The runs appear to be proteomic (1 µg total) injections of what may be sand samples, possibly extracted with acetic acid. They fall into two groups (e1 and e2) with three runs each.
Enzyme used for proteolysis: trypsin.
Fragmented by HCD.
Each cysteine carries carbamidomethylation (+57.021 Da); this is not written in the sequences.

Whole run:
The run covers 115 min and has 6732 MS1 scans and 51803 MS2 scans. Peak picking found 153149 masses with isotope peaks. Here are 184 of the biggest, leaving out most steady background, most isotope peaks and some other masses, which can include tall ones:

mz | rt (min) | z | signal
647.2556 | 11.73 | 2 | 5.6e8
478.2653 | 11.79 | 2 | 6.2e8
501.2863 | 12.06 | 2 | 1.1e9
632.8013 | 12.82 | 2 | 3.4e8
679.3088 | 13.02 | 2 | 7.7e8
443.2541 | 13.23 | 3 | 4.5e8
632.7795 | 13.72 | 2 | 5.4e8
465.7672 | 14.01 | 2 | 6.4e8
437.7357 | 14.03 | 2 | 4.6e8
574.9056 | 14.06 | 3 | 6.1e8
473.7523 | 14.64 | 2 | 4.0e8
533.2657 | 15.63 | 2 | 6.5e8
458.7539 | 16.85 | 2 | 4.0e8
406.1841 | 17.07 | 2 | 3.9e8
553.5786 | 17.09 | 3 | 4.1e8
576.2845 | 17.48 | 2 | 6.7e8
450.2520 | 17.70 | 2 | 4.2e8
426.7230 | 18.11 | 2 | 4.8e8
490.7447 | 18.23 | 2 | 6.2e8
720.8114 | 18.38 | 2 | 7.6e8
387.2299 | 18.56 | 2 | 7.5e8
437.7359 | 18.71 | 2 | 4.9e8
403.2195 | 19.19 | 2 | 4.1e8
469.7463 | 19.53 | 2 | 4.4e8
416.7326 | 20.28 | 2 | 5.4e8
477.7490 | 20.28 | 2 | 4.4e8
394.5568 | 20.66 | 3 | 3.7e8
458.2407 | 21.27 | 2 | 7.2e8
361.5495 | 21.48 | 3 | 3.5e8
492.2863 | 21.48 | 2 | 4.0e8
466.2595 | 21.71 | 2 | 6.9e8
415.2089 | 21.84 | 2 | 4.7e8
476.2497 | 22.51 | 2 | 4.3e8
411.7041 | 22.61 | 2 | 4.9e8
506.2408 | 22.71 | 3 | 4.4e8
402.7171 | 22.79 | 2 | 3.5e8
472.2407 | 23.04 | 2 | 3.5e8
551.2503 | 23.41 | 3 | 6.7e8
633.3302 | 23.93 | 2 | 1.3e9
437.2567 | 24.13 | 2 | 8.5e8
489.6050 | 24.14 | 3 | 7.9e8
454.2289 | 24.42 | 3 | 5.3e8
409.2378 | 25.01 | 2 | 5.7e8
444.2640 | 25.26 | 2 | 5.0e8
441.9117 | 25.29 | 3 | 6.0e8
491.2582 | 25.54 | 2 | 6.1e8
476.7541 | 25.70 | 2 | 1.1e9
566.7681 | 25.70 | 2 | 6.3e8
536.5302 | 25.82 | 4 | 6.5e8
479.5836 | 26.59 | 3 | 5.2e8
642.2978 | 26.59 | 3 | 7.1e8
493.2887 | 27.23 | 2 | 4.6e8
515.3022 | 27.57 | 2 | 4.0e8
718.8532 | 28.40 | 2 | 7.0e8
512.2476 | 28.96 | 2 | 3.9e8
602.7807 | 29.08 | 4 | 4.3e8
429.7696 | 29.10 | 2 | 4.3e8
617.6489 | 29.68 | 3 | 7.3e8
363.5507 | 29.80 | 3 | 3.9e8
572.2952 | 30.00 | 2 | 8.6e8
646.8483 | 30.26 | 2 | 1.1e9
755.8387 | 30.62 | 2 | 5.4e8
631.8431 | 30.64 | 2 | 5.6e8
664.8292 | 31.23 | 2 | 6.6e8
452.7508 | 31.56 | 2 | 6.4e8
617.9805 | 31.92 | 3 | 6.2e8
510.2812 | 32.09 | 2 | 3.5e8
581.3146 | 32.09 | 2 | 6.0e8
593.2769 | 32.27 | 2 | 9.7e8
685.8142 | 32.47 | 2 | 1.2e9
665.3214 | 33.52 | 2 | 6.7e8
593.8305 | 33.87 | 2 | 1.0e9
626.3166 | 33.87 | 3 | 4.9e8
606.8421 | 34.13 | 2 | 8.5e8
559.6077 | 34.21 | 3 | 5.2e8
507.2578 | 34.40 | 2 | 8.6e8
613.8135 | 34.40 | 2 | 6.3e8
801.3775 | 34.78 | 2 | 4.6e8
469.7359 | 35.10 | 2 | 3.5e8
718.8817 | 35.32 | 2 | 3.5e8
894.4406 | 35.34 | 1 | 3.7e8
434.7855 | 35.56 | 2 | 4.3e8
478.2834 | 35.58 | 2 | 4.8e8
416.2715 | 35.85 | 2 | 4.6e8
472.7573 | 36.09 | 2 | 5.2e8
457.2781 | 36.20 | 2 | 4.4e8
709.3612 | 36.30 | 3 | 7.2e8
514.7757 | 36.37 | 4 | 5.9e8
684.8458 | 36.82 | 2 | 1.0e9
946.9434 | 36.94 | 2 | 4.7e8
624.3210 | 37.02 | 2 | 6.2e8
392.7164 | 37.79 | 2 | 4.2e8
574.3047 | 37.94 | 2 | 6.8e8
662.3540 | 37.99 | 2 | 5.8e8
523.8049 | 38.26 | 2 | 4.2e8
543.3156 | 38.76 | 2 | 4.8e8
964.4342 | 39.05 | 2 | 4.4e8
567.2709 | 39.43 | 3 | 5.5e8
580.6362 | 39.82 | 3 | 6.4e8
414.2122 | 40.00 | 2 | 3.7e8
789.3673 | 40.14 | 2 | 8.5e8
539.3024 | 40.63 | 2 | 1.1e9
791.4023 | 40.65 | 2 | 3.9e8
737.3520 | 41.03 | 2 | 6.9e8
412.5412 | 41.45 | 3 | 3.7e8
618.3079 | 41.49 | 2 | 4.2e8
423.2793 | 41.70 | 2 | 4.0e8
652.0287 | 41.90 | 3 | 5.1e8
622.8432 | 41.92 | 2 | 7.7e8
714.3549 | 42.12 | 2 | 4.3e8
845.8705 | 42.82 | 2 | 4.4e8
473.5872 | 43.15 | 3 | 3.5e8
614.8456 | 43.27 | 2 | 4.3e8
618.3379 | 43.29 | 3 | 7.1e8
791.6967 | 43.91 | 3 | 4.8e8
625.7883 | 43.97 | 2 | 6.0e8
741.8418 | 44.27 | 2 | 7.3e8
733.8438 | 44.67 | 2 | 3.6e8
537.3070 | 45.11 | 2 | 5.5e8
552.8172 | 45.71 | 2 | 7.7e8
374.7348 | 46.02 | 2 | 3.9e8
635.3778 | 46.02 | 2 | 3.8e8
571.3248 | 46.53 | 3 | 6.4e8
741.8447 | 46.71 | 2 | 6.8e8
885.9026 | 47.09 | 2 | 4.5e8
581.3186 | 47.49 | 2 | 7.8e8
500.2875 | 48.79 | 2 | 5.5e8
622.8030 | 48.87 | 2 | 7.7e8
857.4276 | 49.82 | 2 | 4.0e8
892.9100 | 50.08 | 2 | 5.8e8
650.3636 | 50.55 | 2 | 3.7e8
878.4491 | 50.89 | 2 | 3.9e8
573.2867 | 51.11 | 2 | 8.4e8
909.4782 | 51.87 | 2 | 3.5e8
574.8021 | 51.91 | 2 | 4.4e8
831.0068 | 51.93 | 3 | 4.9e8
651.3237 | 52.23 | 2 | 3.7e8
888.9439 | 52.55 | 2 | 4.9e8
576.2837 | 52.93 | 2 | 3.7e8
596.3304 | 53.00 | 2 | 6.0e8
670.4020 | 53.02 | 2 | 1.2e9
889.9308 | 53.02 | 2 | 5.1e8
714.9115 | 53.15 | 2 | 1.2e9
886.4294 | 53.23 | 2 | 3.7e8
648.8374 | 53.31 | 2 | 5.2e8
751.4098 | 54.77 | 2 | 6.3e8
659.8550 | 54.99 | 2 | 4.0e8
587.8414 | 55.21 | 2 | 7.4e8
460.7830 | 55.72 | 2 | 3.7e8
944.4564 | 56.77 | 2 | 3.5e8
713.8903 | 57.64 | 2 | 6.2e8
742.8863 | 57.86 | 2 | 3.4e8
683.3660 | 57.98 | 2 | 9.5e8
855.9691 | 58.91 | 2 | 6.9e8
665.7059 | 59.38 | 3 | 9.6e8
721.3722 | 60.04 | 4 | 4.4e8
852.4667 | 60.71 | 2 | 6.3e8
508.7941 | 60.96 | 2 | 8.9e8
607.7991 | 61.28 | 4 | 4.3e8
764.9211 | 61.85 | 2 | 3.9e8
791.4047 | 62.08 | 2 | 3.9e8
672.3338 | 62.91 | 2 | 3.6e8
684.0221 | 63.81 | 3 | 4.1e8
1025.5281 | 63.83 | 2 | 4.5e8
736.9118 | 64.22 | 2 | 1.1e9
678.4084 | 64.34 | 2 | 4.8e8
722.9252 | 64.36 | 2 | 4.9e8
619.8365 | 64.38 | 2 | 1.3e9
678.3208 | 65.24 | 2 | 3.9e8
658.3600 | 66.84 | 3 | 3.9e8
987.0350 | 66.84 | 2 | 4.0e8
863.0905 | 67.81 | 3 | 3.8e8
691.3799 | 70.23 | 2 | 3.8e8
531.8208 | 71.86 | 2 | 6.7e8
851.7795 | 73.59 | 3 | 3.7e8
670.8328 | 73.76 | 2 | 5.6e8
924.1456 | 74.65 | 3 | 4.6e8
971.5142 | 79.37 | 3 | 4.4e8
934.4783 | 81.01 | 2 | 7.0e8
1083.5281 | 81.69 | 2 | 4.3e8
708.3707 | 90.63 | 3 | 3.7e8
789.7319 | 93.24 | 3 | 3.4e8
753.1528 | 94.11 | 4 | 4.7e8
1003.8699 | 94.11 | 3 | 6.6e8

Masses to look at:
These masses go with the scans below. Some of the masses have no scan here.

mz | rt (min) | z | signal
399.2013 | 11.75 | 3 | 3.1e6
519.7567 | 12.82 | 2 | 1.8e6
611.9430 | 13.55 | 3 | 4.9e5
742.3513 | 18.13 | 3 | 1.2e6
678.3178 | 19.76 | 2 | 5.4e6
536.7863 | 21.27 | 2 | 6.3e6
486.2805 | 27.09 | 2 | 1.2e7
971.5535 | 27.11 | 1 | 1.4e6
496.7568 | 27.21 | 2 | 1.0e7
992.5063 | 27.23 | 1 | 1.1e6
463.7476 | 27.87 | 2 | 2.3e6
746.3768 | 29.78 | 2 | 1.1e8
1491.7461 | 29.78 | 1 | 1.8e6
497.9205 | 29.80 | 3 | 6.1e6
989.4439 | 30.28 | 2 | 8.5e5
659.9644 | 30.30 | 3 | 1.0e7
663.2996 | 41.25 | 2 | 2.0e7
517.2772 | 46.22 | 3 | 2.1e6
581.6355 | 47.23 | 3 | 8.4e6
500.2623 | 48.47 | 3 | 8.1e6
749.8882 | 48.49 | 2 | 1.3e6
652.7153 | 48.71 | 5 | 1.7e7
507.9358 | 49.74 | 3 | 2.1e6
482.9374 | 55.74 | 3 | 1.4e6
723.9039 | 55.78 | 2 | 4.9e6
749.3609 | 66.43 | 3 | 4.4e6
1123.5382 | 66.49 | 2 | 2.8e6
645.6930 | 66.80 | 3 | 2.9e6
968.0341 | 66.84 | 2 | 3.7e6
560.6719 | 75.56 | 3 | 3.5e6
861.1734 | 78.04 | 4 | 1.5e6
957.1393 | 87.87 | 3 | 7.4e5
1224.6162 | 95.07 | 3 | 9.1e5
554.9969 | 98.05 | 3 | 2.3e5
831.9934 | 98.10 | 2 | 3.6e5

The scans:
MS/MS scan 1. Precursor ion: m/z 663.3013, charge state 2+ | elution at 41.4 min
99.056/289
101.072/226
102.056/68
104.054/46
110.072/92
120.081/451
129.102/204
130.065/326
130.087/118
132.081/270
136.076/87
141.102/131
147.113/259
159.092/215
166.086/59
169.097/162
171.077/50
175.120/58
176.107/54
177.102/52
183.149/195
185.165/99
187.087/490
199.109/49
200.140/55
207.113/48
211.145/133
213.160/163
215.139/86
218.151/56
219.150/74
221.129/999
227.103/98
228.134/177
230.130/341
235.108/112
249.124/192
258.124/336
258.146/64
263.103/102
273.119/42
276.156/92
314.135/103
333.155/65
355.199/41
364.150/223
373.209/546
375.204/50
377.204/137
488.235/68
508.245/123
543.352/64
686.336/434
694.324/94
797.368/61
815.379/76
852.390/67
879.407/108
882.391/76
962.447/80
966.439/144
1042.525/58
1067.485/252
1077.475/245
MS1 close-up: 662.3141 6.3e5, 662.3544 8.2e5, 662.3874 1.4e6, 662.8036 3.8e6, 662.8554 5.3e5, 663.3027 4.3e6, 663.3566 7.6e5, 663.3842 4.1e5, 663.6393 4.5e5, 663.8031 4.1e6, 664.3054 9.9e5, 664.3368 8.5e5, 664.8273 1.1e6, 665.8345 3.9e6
Suggested sequence: TFDFEPTDPEK
Confidence in the match: confident
Could also be: none close
Fragment ions: 102.056 (immonium E) | 120.081 (immonium F) | 129.102 (y1-H2O) | 130.087 (y1-NH3) | 147.113 (y1) | 221.129 (a2) | 249.124 (b2) | 258.146 (y2-H2O) | 276.156 (y2) | 314.135 (int PTD) | 355.199 (y3-H2O) | 364.150 (b3) | 373.209 (y3) | 488.235 (y4) | 686.336 (y6) | 797.368 (y7-H2O) | 815.379 (y7) | 962.447 (y8) | 1077.475 (y9)

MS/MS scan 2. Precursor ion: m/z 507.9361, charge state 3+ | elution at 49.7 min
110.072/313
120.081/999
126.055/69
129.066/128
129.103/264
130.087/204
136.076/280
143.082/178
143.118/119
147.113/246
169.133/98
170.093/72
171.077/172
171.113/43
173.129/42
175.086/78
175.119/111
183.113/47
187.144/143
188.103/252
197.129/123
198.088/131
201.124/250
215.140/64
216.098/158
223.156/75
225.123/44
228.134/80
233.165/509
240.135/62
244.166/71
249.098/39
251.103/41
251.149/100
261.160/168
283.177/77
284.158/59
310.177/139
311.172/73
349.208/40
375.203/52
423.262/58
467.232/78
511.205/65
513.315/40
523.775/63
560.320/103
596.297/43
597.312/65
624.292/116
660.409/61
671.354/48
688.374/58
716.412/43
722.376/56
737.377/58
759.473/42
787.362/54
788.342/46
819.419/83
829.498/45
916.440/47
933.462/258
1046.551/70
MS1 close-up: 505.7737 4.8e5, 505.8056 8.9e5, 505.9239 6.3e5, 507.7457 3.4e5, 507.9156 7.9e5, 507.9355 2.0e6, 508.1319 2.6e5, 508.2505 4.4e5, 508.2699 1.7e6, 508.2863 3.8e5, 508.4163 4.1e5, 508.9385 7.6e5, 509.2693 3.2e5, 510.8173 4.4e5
Suggested sequence: NTIFINMQHLYK
Confidence in the match: confident
Could also be: none close
Fragment ions: 110.072 (immonium H) | 120.081 (immonium F) | 129.103 (y1-H2O) | 130.087 (y1-NH3) | 136.076 (immonium Y) | 147.113 (y1) | 187.144 (int TI-CO) | 188.103 (a2) | 197.129 (int TI-H2O) | 198.088 (b2-H2O) | 215.140 (int TI) | 216.098 (b2) | 223.156 (int HL-CO) | 228.134 (int IN) | 233.165 (int IF-CO) | 251.149 (int HL) | 261.160 (int IF) | 310.177 (y2) | 311.172 (b3-H2O) | 375.203 (int FIN) | 423.262 (y3) | 467.232 (y7^2) | 511.205 (int NMQH) | 523.775 (y8^2) | 560.320 (y4) | 597.312 (y9^2) | 671.354 (y5-NH3) | 688.374 (y5) | 819.419 (y6) | 916.440 (y7-NH3) | 933.462 (y7) | 1046.551 (y8)

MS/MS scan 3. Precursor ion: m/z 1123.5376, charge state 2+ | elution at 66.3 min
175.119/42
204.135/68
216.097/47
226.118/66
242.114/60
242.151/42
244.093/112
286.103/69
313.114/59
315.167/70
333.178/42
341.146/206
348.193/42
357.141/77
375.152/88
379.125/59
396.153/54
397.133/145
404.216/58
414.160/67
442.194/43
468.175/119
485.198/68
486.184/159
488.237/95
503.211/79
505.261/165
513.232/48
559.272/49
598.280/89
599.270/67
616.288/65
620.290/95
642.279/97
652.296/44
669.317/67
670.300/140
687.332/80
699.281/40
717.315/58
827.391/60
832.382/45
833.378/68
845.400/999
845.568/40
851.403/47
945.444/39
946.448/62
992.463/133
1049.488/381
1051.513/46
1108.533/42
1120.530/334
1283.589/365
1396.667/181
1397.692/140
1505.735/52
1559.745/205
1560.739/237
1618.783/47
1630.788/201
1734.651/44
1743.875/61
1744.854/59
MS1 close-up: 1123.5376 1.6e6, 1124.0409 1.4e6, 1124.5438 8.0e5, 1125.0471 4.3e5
Suggested sequence: QDSTALAYLYAGFPQDTAEGK
Confidence in the match: confident
Could also be: none close
Fragment ions: 204.135 (y2) | 216.097 (a2) | 226.118 (int PQ) | 244.093 (b2) | 313.114 (b3-H2O) | 315.167 (y3-H2O) | 333.178 (y3) | 341.146 (int PQD) | 348.193 (int LAY) | 375.152 (int DSTA) | 404.216 (y4) | 414.160 (b4-H2O) | 442.194 (int PQDT) | 485.198 (b5-H2O) | 486.184 (b5-NH3) | 488.237 (y5-NH3) | 503.211 (b5) | 505.261 (y5) | 513.232 (int PQDTA) | 598.280 (b6-H2O) | 599.270 (b6-NH3) | 616.288 (b6) | 620.290 (y6) | 669.317 (b7-H2O) | 670.300 (b7-NH3) | 687.332 (b7) | 827.391 (y8-H2O) | 832.382 (b8-H2O) | 833.378 (b8-NH3) | 845.400 (y8) | 946.448 (b9-NH3) | 992.463 (y9) | 1049.488 (y10) | 1108.533 (b10-H2O) | 1120.530 (y11) | 1283.589 (y12) | 1396.667 (y13) | 1559.745 (y14) | 1560.739 (y14 13C) | 1630.788 (y15) | 1743.875 (y16)

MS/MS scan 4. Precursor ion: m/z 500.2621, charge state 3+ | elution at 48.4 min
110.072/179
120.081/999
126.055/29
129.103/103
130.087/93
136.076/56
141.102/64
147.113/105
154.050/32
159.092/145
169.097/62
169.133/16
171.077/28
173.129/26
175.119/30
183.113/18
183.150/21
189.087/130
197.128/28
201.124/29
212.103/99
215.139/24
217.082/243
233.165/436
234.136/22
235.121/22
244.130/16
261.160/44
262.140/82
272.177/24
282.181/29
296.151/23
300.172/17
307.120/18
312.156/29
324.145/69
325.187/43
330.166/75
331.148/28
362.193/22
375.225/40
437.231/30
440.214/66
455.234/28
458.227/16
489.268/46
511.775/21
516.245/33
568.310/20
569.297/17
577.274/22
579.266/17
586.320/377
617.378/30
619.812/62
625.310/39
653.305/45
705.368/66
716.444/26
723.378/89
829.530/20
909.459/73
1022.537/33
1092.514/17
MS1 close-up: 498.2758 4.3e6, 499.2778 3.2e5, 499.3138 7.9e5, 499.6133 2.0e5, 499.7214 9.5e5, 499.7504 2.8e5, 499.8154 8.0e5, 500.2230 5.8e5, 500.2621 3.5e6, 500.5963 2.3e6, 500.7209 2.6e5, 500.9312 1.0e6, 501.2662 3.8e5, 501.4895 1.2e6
Suggested sequence: FISEIWHPNIDK
Confidence in the match: confident
Could also be: none close
Fragment ions: 110.072 (immonium H) | 120.081 (immonium F) | 129.103 (y1-H2O) | 130.087 (y1-NH3) | 147.113 (y1) | 159.092 (immonium W) | 173.129 (int IS-CO) | 183.113 (int IS-H2O) | 189.087 (int SE-CO) | 201.124 (int IS) | 212.103 (int PN) | 217.082 (int SE) | 233.165 (a2) | 235.121 (int HP) | 244.130 (y2-H2O) | 261.160 (b2) | 262.140 (y2) | 272.177 (int IW-CO) | 296.151 (int WH-CO) | 300.172 (int IW) | 312.156 (int ISE-H2O) | 324.145 (int WH) | 325.187 (int PNI) | 330.166 (int ISE) | 362.193 (y6^2) | 375.225 (y3) | 437.231 (int IWH) | 440.214 (int PNID) | 455.234 (y7^2) | 489.268 (y4) | 511.775 (y8^2) | 516.245 (int SEIW) | 568.310 (y5-H2O) | 569.297 (y5-NH3) | 586.320 (y5) | 619.812 (y10^2) | 705.368 (y6-H2O) | 723.378 (y6) | 909.459 (y7) | 1022.537 (y8)

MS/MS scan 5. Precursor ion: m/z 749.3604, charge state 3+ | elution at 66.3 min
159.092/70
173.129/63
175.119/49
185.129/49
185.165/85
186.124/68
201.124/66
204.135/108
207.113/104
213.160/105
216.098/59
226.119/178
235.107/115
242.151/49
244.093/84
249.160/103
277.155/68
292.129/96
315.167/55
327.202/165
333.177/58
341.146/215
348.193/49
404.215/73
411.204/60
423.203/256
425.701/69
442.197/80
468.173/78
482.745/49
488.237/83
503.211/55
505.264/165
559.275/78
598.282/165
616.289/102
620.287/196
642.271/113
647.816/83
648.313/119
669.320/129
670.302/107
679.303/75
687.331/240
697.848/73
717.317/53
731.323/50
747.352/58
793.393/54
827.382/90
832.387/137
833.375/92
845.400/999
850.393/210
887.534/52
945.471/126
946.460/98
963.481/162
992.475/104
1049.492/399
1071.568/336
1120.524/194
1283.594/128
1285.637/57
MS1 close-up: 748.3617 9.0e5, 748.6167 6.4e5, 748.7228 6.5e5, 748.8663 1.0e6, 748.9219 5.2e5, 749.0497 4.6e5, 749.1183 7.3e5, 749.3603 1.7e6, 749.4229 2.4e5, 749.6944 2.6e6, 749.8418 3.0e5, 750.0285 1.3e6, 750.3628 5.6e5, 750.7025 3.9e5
The same neutral mass as scan 3, at another charge and at about the same time. Shared peaks include scan 3's y4, y5, y6, y8, y9, y10, y11 and y12.
Suggested sequence: QDSTALAYLYAGFPQDTAEGK
Confidence in the match: confident
Could also be: none close
Fragment ions: 185.129 (int AL) | 186.124 (y2-H2O) | 204.135 (y2) | 207.113 (int AY-CO) | 216.098 (a2) | 226.119 (int PQ) | 235.107 (int AY) | 244.093 (b2) | 249.160 (int YL-CO) | 277.155 (int YL) | 292.129 (int YAG) | 315.167 (y3-H2O) | 333.177 (y3) | 341.146 (int PQD) | 348.193 (int LAY) | 404.215 (y4) | 423.203 (y8^2) | 442.197 (int PQDT) | 488.237 (y5-NH3) | 503.211 (b5) | 505.264 (y5) | 598.282 (b6-H2O) | 616.289 (b6) | 620.287 (y6) | 642.271 (int PQDTAE) | 669.320 (b7-H2O) | 670.302 (b7-NH3) | 687.331 (b7) | 731.323 (y7-NH3) | 827.382 (y8-H2O) | 832.387 (b8-H2O) | 833.375 (b8-NH3) | 845.400 (y8) | 850.393 (b8) | 945.471 (b9-H2O) | 946.460 (b9-NH3) | 963.481 (b9) | 992.475 (y9) | 1049.492 (y10) | 1120.524 (y11) | 1283.594 (y12)

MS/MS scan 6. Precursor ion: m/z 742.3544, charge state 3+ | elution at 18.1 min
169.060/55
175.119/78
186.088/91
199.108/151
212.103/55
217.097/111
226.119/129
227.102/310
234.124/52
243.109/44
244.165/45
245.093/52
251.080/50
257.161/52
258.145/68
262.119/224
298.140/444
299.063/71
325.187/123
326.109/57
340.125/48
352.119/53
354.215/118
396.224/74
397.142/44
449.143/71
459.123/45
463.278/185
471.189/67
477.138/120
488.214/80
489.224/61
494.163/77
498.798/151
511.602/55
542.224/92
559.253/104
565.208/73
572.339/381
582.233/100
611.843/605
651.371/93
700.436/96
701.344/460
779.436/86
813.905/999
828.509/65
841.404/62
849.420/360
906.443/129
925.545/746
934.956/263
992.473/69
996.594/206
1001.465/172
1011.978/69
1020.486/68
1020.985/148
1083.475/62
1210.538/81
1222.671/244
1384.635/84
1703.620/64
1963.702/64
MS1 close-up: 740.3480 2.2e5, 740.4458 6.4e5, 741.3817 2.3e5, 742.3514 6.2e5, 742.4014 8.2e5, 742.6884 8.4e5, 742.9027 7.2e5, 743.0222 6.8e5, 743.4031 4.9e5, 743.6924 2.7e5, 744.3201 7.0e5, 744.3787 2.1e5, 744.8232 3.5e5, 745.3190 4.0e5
Suggested sequence: ANGNGNAPQPFRPQQSEQER
Confidence in the match: probable
Could also be: none close
Fragment ions: 169.060 (b2-NH3) | 175.119 (y1) | 186.088 (b2) | 243.109 (b3) | 340.125 (b4-NH3) | 397.142 (b5-NH3) | 582.233 (b7-NH3) | 701.344 (y11^2) | 813.905 (y13^2) | 849.420 (y14^2) | 906.443 (y15^2) | 934.956 (y16^2) | 1001.465 (y8) | 1011.978 (y18-NH3^2) | 1020.486 (y18^2) | 1020.985 (y18^2 13C)

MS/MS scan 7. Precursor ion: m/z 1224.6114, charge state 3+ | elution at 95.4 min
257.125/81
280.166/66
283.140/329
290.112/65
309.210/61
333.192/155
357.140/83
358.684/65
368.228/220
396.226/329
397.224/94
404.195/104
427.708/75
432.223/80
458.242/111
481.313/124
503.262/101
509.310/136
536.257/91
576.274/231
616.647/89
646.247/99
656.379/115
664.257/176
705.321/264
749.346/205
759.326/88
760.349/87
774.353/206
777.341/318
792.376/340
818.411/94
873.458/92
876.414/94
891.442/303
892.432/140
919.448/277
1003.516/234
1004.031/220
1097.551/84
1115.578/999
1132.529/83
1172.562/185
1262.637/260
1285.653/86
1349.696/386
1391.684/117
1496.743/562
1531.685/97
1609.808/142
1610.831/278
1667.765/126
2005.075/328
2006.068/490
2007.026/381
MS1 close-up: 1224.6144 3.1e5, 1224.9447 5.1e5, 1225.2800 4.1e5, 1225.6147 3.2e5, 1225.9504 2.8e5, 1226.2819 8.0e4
Suggested sequence: AGQFVSMAVPSDGSYGIPQGLIFSFPVTIEGGEWK
Confidence in the match: probable
Could also be: none close
Fragment ions: 257.125 (b3) | 283.140 (int PQG) | 333.192 (y2) | 357.140 (int PSDG) | 396.226 (int GIPQ) | 404.195 (b4) | 432.223 (int GQFV) | 503.262 (b5) | 509.310 (int PQGLI) | 576.274 (y5) | 656.379 (int PQGLIF) | 705.321 (y6) | 774.353 (b8-H2O) | 792.376 (b8) | 818.411 (y7) | 891.442 (b9) | 919.448 (y8) | 1097.551 (y10-H2O) | 1115.578 (y10) | 1172.562 (b12-H2O) | 1262.637 (y11) | 1349.696 (y12) | 1496.743 (y13) | 1609.808 (y14) | 1667.765 (b17) | 2005.075 (y18) | 2006.068 (y18 13C)

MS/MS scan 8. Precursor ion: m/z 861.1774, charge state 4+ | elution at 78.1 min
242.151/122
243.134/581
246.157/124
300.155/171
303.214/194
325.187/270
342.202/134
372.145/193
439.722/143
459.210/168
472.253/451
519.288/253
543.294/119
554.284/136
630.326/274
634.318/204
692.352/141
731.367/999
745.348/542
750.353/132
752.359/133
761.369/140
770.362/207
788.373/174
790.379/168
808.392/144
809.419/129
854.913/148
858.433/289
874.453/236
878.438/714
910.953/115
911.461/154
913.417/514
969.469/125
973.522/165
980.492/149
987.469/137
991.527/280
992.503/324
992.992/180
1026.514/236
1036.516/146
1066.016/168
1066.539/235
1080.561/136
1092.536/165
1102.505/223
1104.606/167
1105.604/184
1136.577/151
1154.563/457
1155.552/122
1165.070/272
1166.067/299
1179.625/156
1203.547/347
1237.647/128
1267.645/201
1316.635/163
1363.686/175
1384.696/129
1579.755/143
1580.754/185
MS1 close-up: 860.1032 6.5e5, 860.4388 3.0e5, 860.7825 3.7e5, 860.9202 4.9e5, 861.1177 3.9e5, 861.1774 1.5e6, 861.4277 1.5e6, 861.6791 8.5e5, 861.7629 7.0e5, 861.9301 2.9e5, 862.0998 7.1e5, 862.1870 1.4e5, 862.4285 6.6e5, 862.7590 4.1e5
Suggested sequence: IEVETESPLNPTFYLQSESGDLIFPDTDRK at M+1
Confidence in the match: probable
Could also be: none close
Fragment ions: 242.151 (int LQ) | 243.134 (b2) | 303.214 (y2) | 325.187 (int PLN) | 342.202 (b3) | 439.722 (y7^2) | 459.210 (int EVET) | 519.288 (y4) | 554.284 (b5-H2O) | 630.326 (y11-NH3^2) | 634.318 (y5) | 731.367 (y6) | 770.362 (b7-H2O) | 788.373 (b7) | 790.379 (y14^2) | 878.438 (y7) | 910.953 (y16^2) | 911.461 (y16^2 13C) | 973.522 (y8-H2O) | 980.492 (b9-H2O) | 991.527 (y8) | 992.503 (y17^2) | 1066.016 (y18^2) | 1104.606 (y9) | 1105.604 (y9 13C) | 1165.070 (y20^2) | 1363.686 (y12) | 1579.755 (y14) | 1580.754 (y14 13C)

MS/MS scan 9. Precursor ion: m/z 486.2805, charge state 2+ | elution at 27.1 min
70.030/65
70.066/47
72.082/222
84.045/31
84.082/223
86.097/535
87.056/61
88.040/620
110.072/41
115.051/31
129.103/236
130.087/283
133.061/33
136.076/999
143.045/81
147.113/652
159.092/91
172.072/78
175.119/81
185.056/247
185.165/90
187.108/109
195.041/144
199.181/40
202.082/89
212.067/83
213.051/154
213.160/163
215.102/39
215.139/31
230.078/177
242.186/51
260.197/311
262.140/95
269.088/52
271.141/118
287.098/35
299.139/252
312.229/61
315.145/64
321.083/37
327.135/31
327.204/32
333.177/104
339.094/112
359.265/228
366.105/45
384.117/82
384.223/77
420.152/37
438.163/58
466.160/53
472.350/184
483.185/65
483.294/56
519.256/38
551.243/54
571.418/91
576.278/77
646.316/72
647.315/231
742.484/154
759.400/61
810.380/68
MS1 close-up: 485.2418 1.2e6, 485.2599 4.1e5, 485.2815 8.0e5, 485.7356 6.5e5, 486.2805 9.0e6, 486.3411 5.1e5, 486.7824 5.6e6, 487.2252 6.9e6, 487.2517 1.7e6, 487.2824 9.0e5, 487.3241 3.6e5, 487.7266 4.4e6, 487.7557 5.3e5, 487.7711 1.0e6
Suggested sequence: DNGNVIVIK
Confidence in the match: confident
Could also be: none close
Fragment ions: 72.082 (immonium V) | 84.082 (immonium K-NH3) | 86.097 (immonium L/I) | 87.056 (immonium N) | 88.040 (a1) | 129.103 (y1-H2O) | 130.087 (y1-NH3) | 147.113 (y1) | 172.072 (int NG) | 185.165 (int VI-CO) | 202.082 (a2) | 212.067 (b2-H2O) | 213.051 (b2-NH3) | 213.160 (int VI) | 230.078 (b2) | 242.186 (y2-H2O) | 260.197 (y2) | 269.088 (b3-H2O) | 271.141 (int GNV) | 287.098 (b3) | 312.229 (int VIV) | 327.204 (int NVI) | 359.265 (y3) | 384.117 (b4-NH3) | 384.223 (int GNVI) | 472.350 (y4) | 483.185 (b5-NH3) | 571.418 (y5) | 742.484 (y7)
Another precursor seems to contribute: YYAGWADK (2+), giving 262.140 (y2) | 327.135 (b2) | 333.177 (y3) | 519.256 (y4) | 576.278 (y5) | 647.315 (y6) | 810.380 (y7)

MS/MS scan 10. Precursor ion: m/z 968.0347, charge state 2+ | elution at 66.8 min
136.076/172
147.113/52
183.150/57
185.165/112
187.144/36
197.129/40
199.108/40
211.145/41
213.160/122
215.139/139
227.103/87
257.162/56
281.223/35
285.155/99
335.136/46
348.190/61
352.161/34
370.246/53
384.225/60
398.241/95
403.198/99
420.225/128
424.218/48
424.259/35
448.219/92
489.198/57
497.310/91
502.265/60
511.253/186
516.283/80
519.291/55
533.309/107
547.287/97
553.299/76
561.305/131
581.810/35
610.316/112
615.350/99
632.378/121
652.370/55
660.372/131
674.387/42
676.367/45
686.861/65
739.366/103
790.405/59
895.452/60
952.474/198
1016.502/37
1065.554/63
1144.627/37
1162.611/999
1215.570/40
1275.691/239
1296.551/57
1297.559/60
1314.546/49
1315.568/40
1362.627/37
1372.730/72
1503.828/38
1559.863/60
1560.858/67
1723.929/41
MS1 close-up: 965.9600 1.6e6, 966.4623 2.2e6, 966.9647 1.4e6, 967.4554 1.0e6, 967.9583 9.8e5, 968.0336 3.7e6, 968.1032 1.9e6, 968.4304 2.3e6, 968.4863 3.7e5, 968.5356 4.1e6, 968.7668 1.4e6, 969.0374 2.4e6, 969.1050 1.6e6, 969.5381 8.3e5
Suggested sequence: VLYGGGLLPLGGVEVSGGYK
Confidence in the match: confident
Could also be: none close
Fragment ions: 136.076 (immonium Y) | 147.113 (y1) | 183.150 (int LP-CO) | 185.165 (a2) | 211.145 (int LP) | 213.160 (b2) | 285.155 (int GGGL) | 335.136 (int YGGG) | 424.218 (y4) | 424.259 (int PLGGV) | 511.253 (y5) | 519.291 (a6) | 547.287 (b6) | 553.299 (int PLGGVE) | 581.810 (y12^2) | 610.316 (y6) | 632.378 (a7) | 660.372 (b7) | 739.366 (y7) | 895.452 (y9) | 952.474 (y10) | 1065.554 (y11) | 1162.611 (y12) | 1275.691 (y13)

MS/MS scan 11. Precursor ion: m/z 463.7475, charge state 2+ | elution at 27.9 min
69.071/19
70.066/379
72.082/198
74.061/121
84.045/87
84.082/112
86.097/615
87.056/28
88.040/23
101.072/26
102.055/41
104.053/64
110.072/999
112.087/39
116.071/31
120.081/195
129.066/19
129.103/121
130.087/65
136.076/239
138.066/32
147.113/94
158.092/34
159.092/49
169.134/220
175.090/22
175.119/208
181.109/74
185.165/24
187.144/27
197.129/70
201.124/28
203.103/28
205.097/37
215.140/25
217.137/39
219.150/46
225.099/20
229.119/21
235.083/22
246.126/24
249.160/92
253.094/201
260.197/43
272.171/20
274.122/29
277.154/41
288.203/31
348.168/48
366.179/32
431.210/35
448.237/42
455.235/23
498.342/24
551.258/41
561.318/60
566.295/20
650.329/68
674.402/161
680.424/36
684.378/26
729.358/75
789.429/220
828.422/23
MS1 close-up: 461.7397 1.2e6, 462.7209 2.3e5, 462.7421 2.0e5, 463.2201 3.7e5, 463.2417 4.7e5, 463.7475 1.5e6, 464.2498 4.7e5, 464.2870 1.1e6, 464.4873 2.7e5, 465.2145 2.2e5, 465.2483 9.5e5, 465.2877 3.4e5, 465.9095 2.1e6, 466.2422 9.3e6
Suggested sequence: HDLICLR
Confidence in the match: confident
Could also be: none close
Fragment ions: 86.097 (immonium L/I) | 88.040 (immonium D) | 110.072 (immonium H) | 112.087 (immonium R-NH3) | 158.092 (y1-NH3) | 175.119 (y1) | 201.124 (int DL-CO) | 225.099 (a2) | 229.119 (int DL) | 235.083 (b2-H2O) | 246.126 (int IC-CO) | 253.094 (b2) | 274.122 (int IC) | 288.203 (y2) | 348.168 (b3-H2O) | 366.179 (b3) | 431.210 (y3-NH3) | 448.237 (y3) | 455.235 (precursor-NH3^2) | 561.318 (y4) | 674.402 (y5) | 789.429 (y6)

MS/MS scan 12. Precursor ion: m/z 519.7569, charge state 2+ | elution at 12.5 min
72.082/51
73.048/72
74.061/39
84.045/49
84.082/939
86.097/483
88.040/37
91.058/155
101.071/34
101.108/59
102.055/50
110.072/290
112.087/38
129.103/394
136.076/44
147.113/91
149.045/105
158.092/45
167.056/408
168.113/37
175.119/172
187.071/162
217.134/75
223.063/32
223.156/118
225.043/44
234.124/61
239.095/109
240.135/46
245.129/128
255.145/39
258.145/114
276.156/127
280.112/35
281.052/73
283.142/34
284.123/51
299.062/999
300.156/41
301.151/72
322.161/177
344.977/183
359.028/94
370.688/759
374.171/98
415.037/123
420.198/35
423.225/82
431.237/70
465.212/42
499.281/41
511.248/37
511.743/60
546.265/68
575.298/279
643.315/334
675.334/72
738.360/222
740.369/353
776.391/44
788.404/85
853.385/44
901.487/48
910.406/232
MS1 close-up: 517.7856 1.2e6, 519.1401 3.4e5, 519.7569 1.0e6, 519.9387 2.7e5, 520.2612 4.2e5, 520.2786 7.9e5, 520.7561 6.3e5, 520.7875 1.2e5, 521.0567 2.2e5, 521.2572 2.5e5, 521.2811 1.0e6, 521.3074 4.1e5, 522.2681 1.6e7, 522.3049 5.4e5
Suggested sequence: KGDYPTAMR
Confidence in the match: probable
Could also be: none close
Fragment ions: 74.061 (immonium T) | 84.082 (immonium K-NH3) | 88.040 (immonium D) | 101.108 (a1) | 112.087 (immonium R-NH3) | 136.076 (immonium Y) | 158.092 (y1-NH3) | 168.113 (b2-H2O) | 175.119 (y1) | 283.142 (b3-H2O) | 284.123 (b3-NH3) | 301.151 (b3) | 511.248 (precursor-NH3^2) | 575.298 (y5) | 738.360 (y6) | 853.385 (y7) | 910.406 (y8)

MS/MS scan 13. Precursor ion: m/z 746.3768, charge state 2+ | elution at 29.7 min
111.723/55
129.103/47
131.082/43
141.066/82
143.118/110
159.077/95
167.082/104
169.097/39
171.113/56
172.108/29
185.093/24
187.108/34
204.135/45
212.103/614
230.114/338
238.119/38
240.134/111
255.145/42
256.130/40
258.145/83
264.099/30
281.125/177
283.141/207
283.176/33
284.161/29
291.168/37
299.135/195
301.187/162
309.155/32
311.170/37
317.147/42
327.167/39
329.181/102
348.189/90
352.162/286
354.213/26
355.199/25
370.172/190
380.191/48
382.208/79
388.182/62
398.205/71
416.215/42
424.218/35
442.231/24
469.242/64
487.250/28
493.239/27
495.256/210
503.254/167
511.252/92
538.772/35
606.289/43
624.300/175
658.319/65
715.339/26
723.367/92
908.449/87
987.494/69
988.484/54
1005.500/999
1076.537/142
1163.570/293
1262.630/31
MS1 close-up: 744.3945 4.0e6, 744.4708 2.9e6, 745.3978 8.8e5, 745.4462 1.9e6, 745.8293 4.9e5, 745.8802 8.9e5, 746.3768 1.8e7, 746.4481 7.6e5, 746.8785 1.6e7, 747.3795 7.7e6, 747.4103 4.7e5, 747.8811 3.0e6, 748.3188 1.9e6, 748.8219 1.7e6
Suggested sequence: ASAVSAPGQVEFGSGK
Confidence in the match: confident
Could also be: none close
Fragment ions: 129.103 (y1-H2O) | 131.082 (a2) | 141.066 (b2-H2O) | 143.118 (int AV-CO) | 159.077 (b2) | 169.097 (int AP) | 171.113 (int AV) | 187.108 (y2-NH3) | 204.135 (y2) | 212.103 (b3-H2O) | 230.114 (b3) | 238.119 (int SAP-H2O) | 240.134 (int SAV-H2O) | 256.130 (int SAP) | 258.145 (int SAV) | 283.141 (int PGQ) | 291.168 (y3) | 301.187 (a4) | 311.170 (b4-H2O) | 329.181 (b4) | 348.189 (y4) | 355.199 (int VSAP) | 382.208 (int PGQV) | 398.205 (b5-H2O) | 416.215 (b5) | 469.242 (b6-H2O) | 487.250 (b6) | 495.256 (y5) | 503.254 (y10^2) | 511.252 (int PGQVE) | 538.772 (y11^2) | 606.289 (y6-H2O) | 624.300 (y6) | 658.319 (int PGQVEF) | 723.367 (y7) | 908.449 (y9) | 987.494 (y10-H2O) | 1005.500 (y10) | 1076.537 (y11) | 1163.570 (y12) | 1262.630 (y13)

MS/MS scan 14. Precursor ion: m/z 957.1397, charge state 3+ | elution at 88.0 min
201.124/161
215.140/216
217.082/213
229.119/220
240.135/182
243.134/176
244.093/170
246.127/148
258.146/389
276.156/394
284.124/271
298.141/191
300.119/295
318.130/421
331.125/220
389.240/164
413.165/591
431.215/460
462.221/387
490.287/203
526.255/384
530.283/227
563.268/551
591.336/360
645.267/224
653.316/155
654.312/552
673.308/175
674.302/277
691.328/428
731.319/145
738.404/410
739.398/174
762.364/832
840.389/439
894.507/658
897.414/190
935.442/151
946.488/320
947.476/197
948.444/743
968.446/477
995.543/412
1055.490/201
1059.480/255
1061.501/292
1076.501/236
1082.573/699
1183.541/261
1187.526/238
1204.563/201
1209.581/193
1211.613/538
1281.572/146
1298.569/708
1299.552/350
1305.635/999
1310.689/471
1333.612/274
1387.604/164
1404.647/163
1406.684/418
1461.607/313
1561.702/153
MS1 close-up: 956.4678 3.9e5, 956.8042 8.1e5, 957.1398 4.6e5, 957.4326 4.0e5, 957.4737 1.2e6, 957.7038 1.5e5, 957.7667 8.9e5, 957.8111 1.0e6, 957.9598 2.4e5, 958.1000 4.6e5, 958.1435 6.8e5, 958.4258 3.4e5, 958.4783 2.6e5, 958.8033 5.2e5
Suggested sequence: VMTDEIFGPVVCITPFDTAEEVIER at M+2
Confidence in the match: possible
Could also be: none close
Fragment ions: 653.316 (y11^2) | 840.389 (y14^2) | 946.488 (y8) | 1061.501 (y9) | 1305.635 (y11) | 1406.684 (y12)

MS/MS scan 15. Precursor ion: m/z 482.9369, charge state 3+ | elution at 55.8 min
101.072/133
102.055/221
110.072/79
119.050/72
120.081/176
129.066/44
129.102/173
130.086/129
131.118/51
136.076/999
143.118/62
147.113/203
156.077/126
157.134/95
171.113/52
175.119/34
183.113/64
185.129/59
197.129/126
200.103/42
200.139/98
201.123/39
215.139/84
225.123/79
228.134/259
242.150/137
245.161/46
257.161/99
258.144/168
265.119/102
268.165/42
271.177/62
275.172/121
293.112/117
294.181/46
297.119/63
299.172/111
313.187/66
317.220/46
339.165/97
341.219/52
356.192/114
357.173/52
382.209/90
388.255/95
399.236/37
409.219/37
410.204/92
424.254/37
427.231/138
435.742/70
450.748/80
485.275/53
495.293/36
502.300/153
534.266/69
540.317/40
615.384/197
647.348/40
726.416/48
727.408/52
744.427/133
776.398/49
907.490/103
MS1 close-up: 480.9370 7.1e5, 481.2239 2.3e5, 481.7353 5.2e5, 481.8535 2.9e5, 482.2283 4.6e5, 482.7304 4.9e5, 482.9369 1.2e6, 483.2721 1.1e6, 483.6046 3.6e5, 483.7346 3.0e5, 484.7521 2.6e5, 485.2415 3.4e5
Suggested sequence: GGLQAIYELNLQK
Confidence in the match: confident
Could also be: none close
Fragment ions: 101.072 (immonium Q) | 102.055 (immonium E) | 129.102 (y1-H2O) | 130.086 (y1-NH3) | 136.076 (immonium Y) | 143.118 (int GL-CO) | 147.113 (y1) | 157.134 (int AI-CO) | 171.113 (int GL) | 185.129 (int AI) | 200.103 (int QA) | 200.139 (a3) | 228.134 (b3) | 242.150 (int LQ) | 257.161 (y2-H2O) | 258.144 (y2-NH3) | 265.119 (int YE-CO) | 275.172 (y2) | 293.112 (int YE) | 299.172 (int GLQ) | 313.187 (int LQA) | 339.165 (b4-NH3) | 341.219 (int LNL) | 356.192 (b4) | 388.255 (y3) | 399.236 (a5) | 409.219 (b5-H2O) | 410.204 (b5-NH3) | 427.231 (b5) | 485.275 (y4-NH3) | 502.300 (y4) | 540.317 (b6) | 615.384 (y5) | 726.416 (y6-H2O) | 744.427 (y6) | 907.490 (y7)

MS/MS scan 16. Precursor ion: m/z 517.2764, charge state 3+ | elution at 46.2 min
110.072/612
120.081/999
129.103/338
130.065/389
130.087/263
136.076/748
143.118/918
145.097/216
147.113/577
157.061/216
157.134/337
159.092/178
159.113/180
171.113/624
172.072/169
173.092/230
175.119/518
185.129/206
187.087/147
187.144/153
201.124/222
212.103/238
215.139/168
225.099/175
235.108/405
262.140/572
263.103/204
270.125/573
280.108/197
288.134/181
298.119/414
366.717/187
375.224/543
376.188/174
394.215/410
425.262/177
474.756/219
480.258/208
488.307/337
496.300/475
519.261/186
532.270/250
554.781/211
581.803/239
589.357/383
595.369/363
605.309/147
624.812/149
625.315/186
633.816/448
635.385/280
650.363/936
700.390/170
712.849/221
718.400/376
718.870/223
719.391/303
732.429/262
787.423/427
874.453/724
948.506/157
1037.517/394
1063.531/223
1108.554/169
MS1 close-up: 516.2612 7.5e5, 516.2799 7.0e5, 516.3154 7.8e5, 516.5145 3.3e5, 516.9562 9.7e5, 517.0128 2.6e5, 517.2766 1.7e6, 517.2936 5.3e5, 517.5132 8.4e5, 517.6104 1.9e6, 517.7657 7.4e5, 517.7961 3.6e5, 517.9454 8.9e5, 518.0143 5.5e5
Suggested sequence: LGLGTAYSHGLSFAR
Confidence in the match: confident
Could also be: none close
Fragment ions: 110.072 (immonium H) | 120.081 (immonium F) | 136.076 (immonium Y) | 143.118 (a2) | 145.097 (int TA-CO) | 171.113 (b2) | 173.092 (int TA) | 175.119 (y1) | 201.124 (int LS) | 225.099 (int SH) | 235.108 (int AY) | 394.215 (y7^2) | 480.258 (y4) | 519.261 (y9^2) | 554.781 (y10^2) | 605.309 (y11^2) | 624.812 (y12-H2O^2) | 625.315 (y12-H2O^2 13C) | 633.816 (y12^2) | 650.363 (y6) | 718.870 (y14^2) | 787.423 (y7) | 874.453 (y8) | 1037.517 (y9) | 1108.554 (y10)

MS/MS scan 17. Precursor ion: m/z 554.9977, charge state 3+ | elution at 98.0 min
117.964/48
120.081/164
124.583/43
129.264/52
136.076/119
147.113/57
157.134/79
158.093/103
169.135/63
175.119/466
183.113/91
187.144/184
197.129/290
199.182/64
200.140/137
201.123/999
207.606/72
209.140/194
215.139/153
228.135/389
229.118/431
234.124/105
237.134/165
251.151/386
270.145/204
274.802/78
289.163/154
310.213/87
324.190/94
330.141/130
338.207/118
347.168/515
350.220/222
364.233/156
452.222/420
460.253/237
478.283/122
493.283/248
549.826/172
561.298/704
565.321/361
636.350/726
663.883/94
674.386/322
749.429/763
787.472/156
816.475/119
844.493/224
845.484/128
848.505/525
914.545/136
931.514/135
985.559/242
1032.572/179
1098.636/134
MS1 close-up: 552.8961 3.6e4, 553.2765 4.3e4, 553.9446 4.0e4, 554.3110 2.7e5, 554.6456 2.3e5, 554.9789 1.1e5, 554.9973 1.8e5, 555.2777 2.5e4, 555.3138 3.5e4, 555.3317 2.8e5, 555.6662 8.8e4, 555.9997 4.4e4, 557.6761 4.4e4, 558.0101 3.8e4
Suggested sequence: [-17.0265]-QLLNILHVIALYNR
Confidence in the match: confident
Could also be: none close
Fragment ions: 136.076 (immonium Y) | 158.093 (y1-NH3) | 175.119 (y1) | 197.129 (a2) | 289.163 (y2) | 310.213 (a3) | 338.207 (b3) | 350.220 (int LHV) | 364.233 (int ILH) | 452.222 (y3) | 493.283 (y8^2) | 549.826 (y9^2) | 636.350 (y5) | 749.429 (y6) | 848.505 (y7) | 914.545 (b8) | 985.559 (y8) | 1098.636 (y9)
Another precursor seems to contribute: DLISSLTSGLLTIGDR (3+), giving 229.118 (b2) | 347.168 (y3) | 460.253 (y4) | 561.298 (y5) | 674.386 (y6) | 787.472 (y7) | 844.493 (y8) | 1032.572 (y10)

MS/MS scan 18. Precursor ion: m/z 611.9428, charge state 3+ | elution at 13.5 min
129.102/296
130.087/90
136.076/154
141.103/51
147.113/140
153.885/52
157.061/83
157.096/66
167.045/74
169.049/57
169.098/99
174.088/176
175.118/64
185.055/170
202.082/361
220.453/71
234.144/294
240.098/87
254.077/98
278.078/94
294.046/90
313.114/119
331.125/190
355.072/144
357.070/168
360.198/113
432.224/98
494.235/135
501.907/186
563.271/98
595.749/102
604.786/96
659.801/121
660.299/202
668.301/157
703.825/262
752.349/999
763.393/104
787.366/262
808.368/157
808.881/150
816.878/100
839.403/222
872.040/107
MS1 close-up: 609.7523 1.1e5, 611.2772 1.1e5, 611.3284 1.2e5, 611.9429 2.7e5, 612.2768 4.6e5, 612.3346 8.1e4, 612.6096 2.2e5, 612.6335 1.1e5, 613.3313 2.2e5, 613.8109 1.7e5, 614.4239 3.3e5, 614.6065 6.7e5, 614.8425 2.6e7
Suggested sequence: NSEPAQEEETRAEESK
Confidence in the match: probable
Could also be: none close
Fragment ions: 129.102 (y1-H2O) | 130.087 (y1-NH3) | 141.103 (int PA-CO) | 147.113 (y1) | 169.098 (int PA) | 174.088 (a2) | 185.055 (b2-NH3) | 202.082 (b2) | 234.144 (y2) | 313.114 (b3-H2O) | 331.125 (b3) | 563.271 (y5) | 659.801 (y11-NH3^2) | 668.301 (y11^2) | 703.825 (y12^2) | 752.349 (y13^2) | 808.368 (y14-NH3^2) | 816.878 (y14^2)

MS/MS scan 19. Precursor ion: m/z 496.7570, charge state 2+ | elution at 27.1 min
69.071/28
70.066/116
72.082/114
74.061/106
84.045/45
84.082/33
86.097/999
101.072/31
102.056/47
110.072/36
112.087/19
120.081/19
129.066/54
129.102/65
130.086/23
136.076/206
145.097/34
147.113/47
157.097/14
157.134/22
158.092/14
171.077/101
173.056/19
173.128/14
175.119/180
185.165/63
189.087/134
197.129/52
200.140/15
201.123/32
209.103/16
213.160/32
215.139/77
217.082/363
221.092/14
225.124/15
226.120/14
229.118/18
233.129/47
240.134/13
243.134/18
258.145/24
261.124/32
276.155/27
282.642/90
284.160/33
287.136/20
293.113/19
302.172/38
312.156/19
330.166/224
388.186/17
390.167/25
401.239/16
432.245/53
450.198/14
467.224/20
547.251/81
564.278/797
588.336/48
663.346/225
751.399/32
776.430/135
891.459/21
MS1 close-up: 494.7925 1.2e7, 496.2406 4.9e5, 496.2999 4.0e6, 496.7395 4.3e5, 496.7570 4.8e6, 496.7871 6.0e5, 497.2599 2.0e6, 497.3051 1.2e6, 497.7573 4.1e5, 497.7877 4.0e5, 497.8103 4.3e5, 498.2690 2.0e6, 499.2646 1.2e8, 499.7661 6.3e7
Suggested sequence: TDIVPYER
Confidence in the match: confident
Could also be: none close
Fragment ions: 70.066 (immonium P) | 72.082 (immonium V) | 74.061 (a1) | 84.045 (immonium E-H2O) | 86.097 (immonium L/I) | 102.056 (immonium E) | 112.087 (immonium R-NH3) | 136.076 (immonium Y) | 158.092 (y1-NH3) | 175.119 (y1) | 185.165 (int IV-CO) | 189.087 (a2) | 197.129 (int VP) | 201.123 (int DI-CO) | 213.160 (int IV) | 217.082 (b2) | 229.118 (int DI) | 233.129 (int PY-CO) | 261.124 (int PY) | 282.642 (y4^2) | 287.136 (y2-NH3) | 293.113 (int YE) | 302.172 (a3) | 312.156 (b3-H2O) | 330.166 (b3) | 390.167 (int PYE) | 450.198 (y3-NH3) | 467.224 (y3) | 547.251 (y4-NH3) | 564.278 (y4) | 663.346 (y5) | 776.430 (y6) | 891.459 (y7)

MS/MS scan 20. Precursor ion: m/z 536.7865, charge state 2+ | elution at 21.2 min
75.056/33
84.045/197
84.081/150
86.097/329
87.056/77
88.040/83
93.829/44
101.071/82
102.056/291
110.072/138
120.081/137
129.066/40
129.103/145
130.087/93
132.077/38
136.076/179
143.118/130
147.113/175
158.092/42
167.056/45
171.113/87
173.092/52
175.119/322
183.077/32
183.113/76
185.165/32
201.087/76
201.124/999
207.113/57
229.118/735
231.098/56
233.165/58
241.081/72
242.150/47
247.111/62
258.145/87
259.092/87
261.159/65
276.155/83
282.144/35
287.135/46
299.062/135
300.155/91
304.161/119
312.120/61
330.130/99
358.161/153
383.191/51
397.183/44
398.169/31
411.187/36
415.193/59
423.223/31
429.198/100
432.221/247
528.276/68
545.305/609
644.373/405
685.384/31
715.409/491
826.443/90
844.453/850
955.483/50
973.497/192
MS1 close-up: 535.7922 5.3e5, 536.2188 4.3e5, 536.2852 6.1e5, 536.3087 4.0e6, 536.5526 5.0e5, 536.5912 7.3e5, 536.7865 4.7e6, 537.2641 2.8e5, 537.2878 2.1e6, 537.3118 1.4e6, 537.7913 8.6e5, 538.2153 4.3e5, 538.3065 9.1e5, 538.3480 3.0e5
Suggested sequence: VEEAVLQER
Confidence in the match: confident
Could also be: none close
Fragment ions: 84.045 (immonium E-H2O) | 86.097 (immonium L/I) | 101.071 (immonium Q) | 102.056 (immonium E) | 143.118 (int AV-CO) | 158.092 (y1-NH3) | 171.113 (int AV) | 173.092 (int EA-CO) | 175.119 (y1) | 183.077 (int EA-H2O) | 201.087 (int EA) | 201.124 (a2) | 229.118 (b2) | 231.098 (int EE-CO) | 241.081 (int EE-H2O) | 242.150 (int LQ) | 259.092 (int EE) | 282.144 (int EAV-H2O) | 287.135 (y2-NH3) | 300.155 (int EAV) | 304.161 (y2) | 312.120 (int EEA-H2O) | 330.130 (int EEA) | 358.161 (b3) | 411.187 (b4-H2O) | 415.193 (y3-NH3) | 429.198 (b4) | 432.221 (y3) | 545.305 (y4) | 644.373 (y5) | 715.409 (y6) | 826.443 (y7-H2O) | 844.453 (y7) | 955.483 (y8-H2O) | 973.497 (y8)

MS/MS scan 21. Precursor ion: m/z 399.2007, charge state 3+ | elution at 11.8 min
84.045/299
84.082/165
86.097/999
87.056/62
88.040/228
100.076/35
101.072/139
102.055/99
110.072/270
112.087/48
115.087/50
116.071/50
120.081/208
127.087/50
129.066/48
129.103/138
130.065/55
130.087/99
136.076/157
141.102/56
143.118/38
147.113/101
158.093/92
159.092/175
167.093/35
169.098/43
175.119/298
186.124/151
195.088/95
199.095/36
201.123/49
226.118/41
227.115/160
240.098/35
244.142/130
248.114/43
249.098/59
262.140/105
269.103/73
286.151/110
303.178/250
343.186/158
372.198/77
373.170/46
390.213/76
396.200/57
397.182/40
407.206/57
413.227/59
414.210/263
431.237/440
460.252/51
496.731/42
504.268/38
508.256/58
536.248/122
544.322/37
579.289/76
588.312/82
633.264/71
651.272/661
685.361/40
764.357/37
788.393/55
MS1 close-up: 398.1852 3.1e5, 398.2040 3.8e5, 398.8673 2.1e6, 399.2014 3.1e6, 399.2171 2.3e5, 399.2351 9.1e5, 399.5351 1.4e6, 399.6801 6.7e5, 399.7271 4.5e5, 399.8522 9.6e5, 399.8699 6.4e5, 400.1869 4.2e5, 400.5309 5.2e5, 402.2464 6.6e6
Suggested sequence: SRYEDIQQR at M+1
Confidence in the match: probable
Could also be: none close
Fragment ions: 84.045 (immonium E-H2O) | 86.097 (immonium L/I) | 88.040 (immonium D) | 101.072 (immonium Q) | 102.055 (immonium E) | 112.087 (immonium R-NH3) | 136.076 (immonium Y) | 158.093 (y1-NH3) | 175.119 (y1) | 227.115 (b2-NH3) | 244.142 (b2) | 286.151 (y2-NH3) | 303.178 (y2) | 407.206 (b3) | 413.227 (y3-H2O) | 414.210 (y3-NH3) | 431.237 (y3) | 508.256 (a4) | 536.248 (b4) | 544.322 (y4) | 633.264 (b5-H2O) | 651.272 (b5) | 764.357 (b6) | 788.393 (y6)

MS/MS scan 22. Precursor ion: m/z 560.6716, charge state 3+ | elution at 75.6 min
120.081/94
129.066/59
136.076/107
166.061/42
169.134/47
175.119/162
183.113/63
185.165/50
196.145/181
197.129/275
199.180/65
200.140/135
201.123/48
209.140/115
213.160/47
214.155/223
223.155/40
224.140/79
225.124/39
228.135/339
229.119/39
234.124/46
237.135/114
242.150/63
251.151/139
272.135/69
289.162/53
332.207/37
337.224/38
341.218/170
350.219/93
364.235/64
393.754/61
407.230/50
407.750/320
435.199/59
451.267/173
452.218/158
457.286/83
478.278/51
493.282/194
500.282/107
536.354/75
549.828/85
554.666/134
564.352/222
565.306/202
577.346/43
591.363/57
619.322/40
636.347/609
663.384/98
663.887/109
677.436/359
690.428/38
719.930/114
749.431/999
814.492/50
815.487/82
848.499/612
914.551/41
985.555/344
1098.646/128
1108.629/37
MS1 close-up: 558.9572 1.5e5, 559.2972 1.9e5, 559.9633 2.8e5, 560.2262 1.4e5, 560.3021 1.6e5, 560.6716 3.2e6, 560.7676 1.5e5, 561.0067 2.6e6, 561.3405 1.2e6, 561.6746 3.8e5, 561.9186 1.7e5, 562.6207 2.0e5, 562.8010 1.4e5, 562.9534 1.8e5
Relative to scan 17, this peptide measures about 17.02 Da heavier. Shared peaks include scan 17's y2, y5, y6, y7, y8, y8^2, y9 and y9^2.
Suggested sequence: QLLNILHVIALYNR
Confidence in the match: confident
Could also be: none close
Fragment ions: 136.076 (immonium Y) | 175.119 (y1) | 185.165 (int VI-CO) | 200.140 (int LN-CO) | 209.140 (int HV-CO) | 213.160 (int VI) | 214.155 (a2) | 223.155 (int LH-CO) | 224.140 (b2-H2O) | 225.124 (b2-NH3) | 228.135 (int LN) | 237.135 (int HV) | 242.150 (b2) | 251.151 (int LH) | 272.135 (y2-NH3) | 289.162 (y2) | 337.224 (b3-H2O) | 341.218 (int LLN) | 350.219 (int LHV) | 364.235 (int ILH) | 407.750 (b7-H2O^2) | 435.199 (y3-NH3) | 451.267 (b4-H2O) | 457.286 (b8-H2O^2) | 478.278 (int NILH) | 493.282 (y8^2) | 549.828 (y9^2) | 554.666 (precursor-H2O^3) | 564.352 (b5-H2O) | 565.306 (y4) | 619.322 (y5-NH3) | 636.347 (y5) | 663.384 (y11^2) | 663.887 (y11^2 13C) | 677.436 (b6-H2O) | 719.930 (y12^2) | 749.431 (y6) | 814.492 (b7-H2O) | 848.499 (y7) | 914.551 (b8-NH3) | 985.555 (y8) | 1098.646 (y9)

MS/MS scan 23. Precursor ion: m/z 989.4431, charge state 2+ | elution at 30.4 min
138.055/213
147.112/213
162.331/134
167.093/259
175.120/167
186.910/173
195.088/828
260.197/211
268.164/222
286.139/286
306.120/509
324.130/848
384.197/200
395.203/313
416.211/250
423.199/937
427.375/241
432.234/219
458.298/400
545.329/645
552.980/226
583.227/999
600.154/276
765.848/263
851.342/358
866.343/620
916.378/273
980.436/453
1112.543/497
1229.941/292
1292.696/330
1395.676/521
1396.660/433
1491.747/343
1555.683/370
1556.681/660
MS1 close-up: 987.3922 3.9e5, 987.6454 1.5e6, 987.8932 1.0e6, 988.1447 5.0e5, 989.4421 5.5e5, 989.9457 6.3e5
Suggested sequence: HGEVCPADWHEDSPTIK
Confidence in the match: confident
Could also be: none close
Fragment ions: 147.112 (y1) | 167.093 (a2) | 195.088 (b2) | 260.197 (y2) | 286.139 (int GEV) | 306.120 (b3-H2O) | 324.130 (b3) | 395.203 (a4) | 423.199 (b4) | 458.298 (y4) | 545.329 (y5) | 583.227 (b5) | 866.343 (b8) | 916.378 (b16^2) | 980.436 (precursor-H2O^2) | 1112.543 (y9) | 1555.683 (y13) | 1556.681 (y13 13C)

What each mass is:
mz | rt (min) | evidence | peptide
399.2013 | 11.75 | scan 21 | SRYEDIQQR at M+1
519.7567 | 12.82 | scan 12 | KGDYPTAMR
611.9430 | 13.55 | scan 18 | NSEPAQEEETRAEESK
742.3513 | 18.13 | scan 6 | ANGNGNAPQPFRPQQSEQER
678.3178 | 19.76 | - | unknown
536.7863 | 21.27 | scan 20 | VEEAVLQER
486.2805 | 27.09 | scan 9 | DNGNVIVIK
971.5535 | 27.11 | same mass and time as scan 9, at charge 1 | DNGNVIVIK
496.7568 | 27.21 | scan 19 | TDIVPYER
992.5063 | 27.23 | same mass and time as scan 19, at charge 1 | TDIVPYER
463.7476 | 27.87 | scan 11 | HDLICLR
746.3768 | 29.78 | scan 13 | ASAVSAPGQVEFGSGK
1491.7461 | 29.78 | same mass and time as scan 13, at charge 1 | ASAVSAPGQVEFGSGK
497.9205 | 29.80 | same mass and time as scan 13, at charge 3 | ASAVSAPGQVEFGSGK
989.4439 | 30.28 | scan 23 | HGEVCPADWHEDSPTIK
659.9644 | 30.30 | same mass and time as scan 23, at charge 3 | HGEVCPADWHEDSPTIK
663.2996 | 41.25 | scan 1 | TFDFEPTDPEK
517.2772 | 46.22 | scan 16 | LGLGTAYSHGLSFAR
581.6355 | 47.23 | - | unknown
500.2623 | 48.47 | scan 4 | FISEIWHPNIDK
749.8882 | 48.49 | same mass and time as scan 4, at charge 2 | FISEIWHPNIDK
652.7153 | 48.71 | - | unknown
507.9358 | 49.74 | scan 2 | NTIFINMQHLYK
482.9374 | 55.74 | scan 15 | GGLQAIYELNLQK
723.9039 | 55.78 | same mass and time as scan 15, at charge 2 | GGLQAIYELNLQK
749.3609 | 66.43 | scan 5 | QDSTALAYLYAGFPQDTAEGK
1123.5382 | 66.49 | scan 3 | QDSTALAYLYAGFPQDTAEGK
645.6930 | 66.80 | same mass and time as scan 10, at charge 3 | VLYGGGLLPLGGVEVSGGYK
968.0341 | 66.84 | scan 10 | VLYGGGLLPLGGVEVSGGYK
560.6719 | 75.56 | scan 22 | QLLNILHVIALYNR
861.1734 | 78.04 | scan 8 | IEVETESPLNPTFYLQSESGDLIFPDTDRK at M+1
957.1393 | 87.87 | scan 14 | VMTDEIFGPVVCITPFDTAEEVIER at M+2 (uncertain)
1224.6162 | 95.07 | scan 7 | AGQFVSMAVPSDGSYGIPQGLIFSFPVTIEGGEWK
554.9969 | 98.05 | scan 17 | [-17.0265]-QLLNILHVIALYNR
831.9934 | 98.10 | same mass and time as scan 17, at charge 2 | [-17.0265]-QLLNILHVIALYNR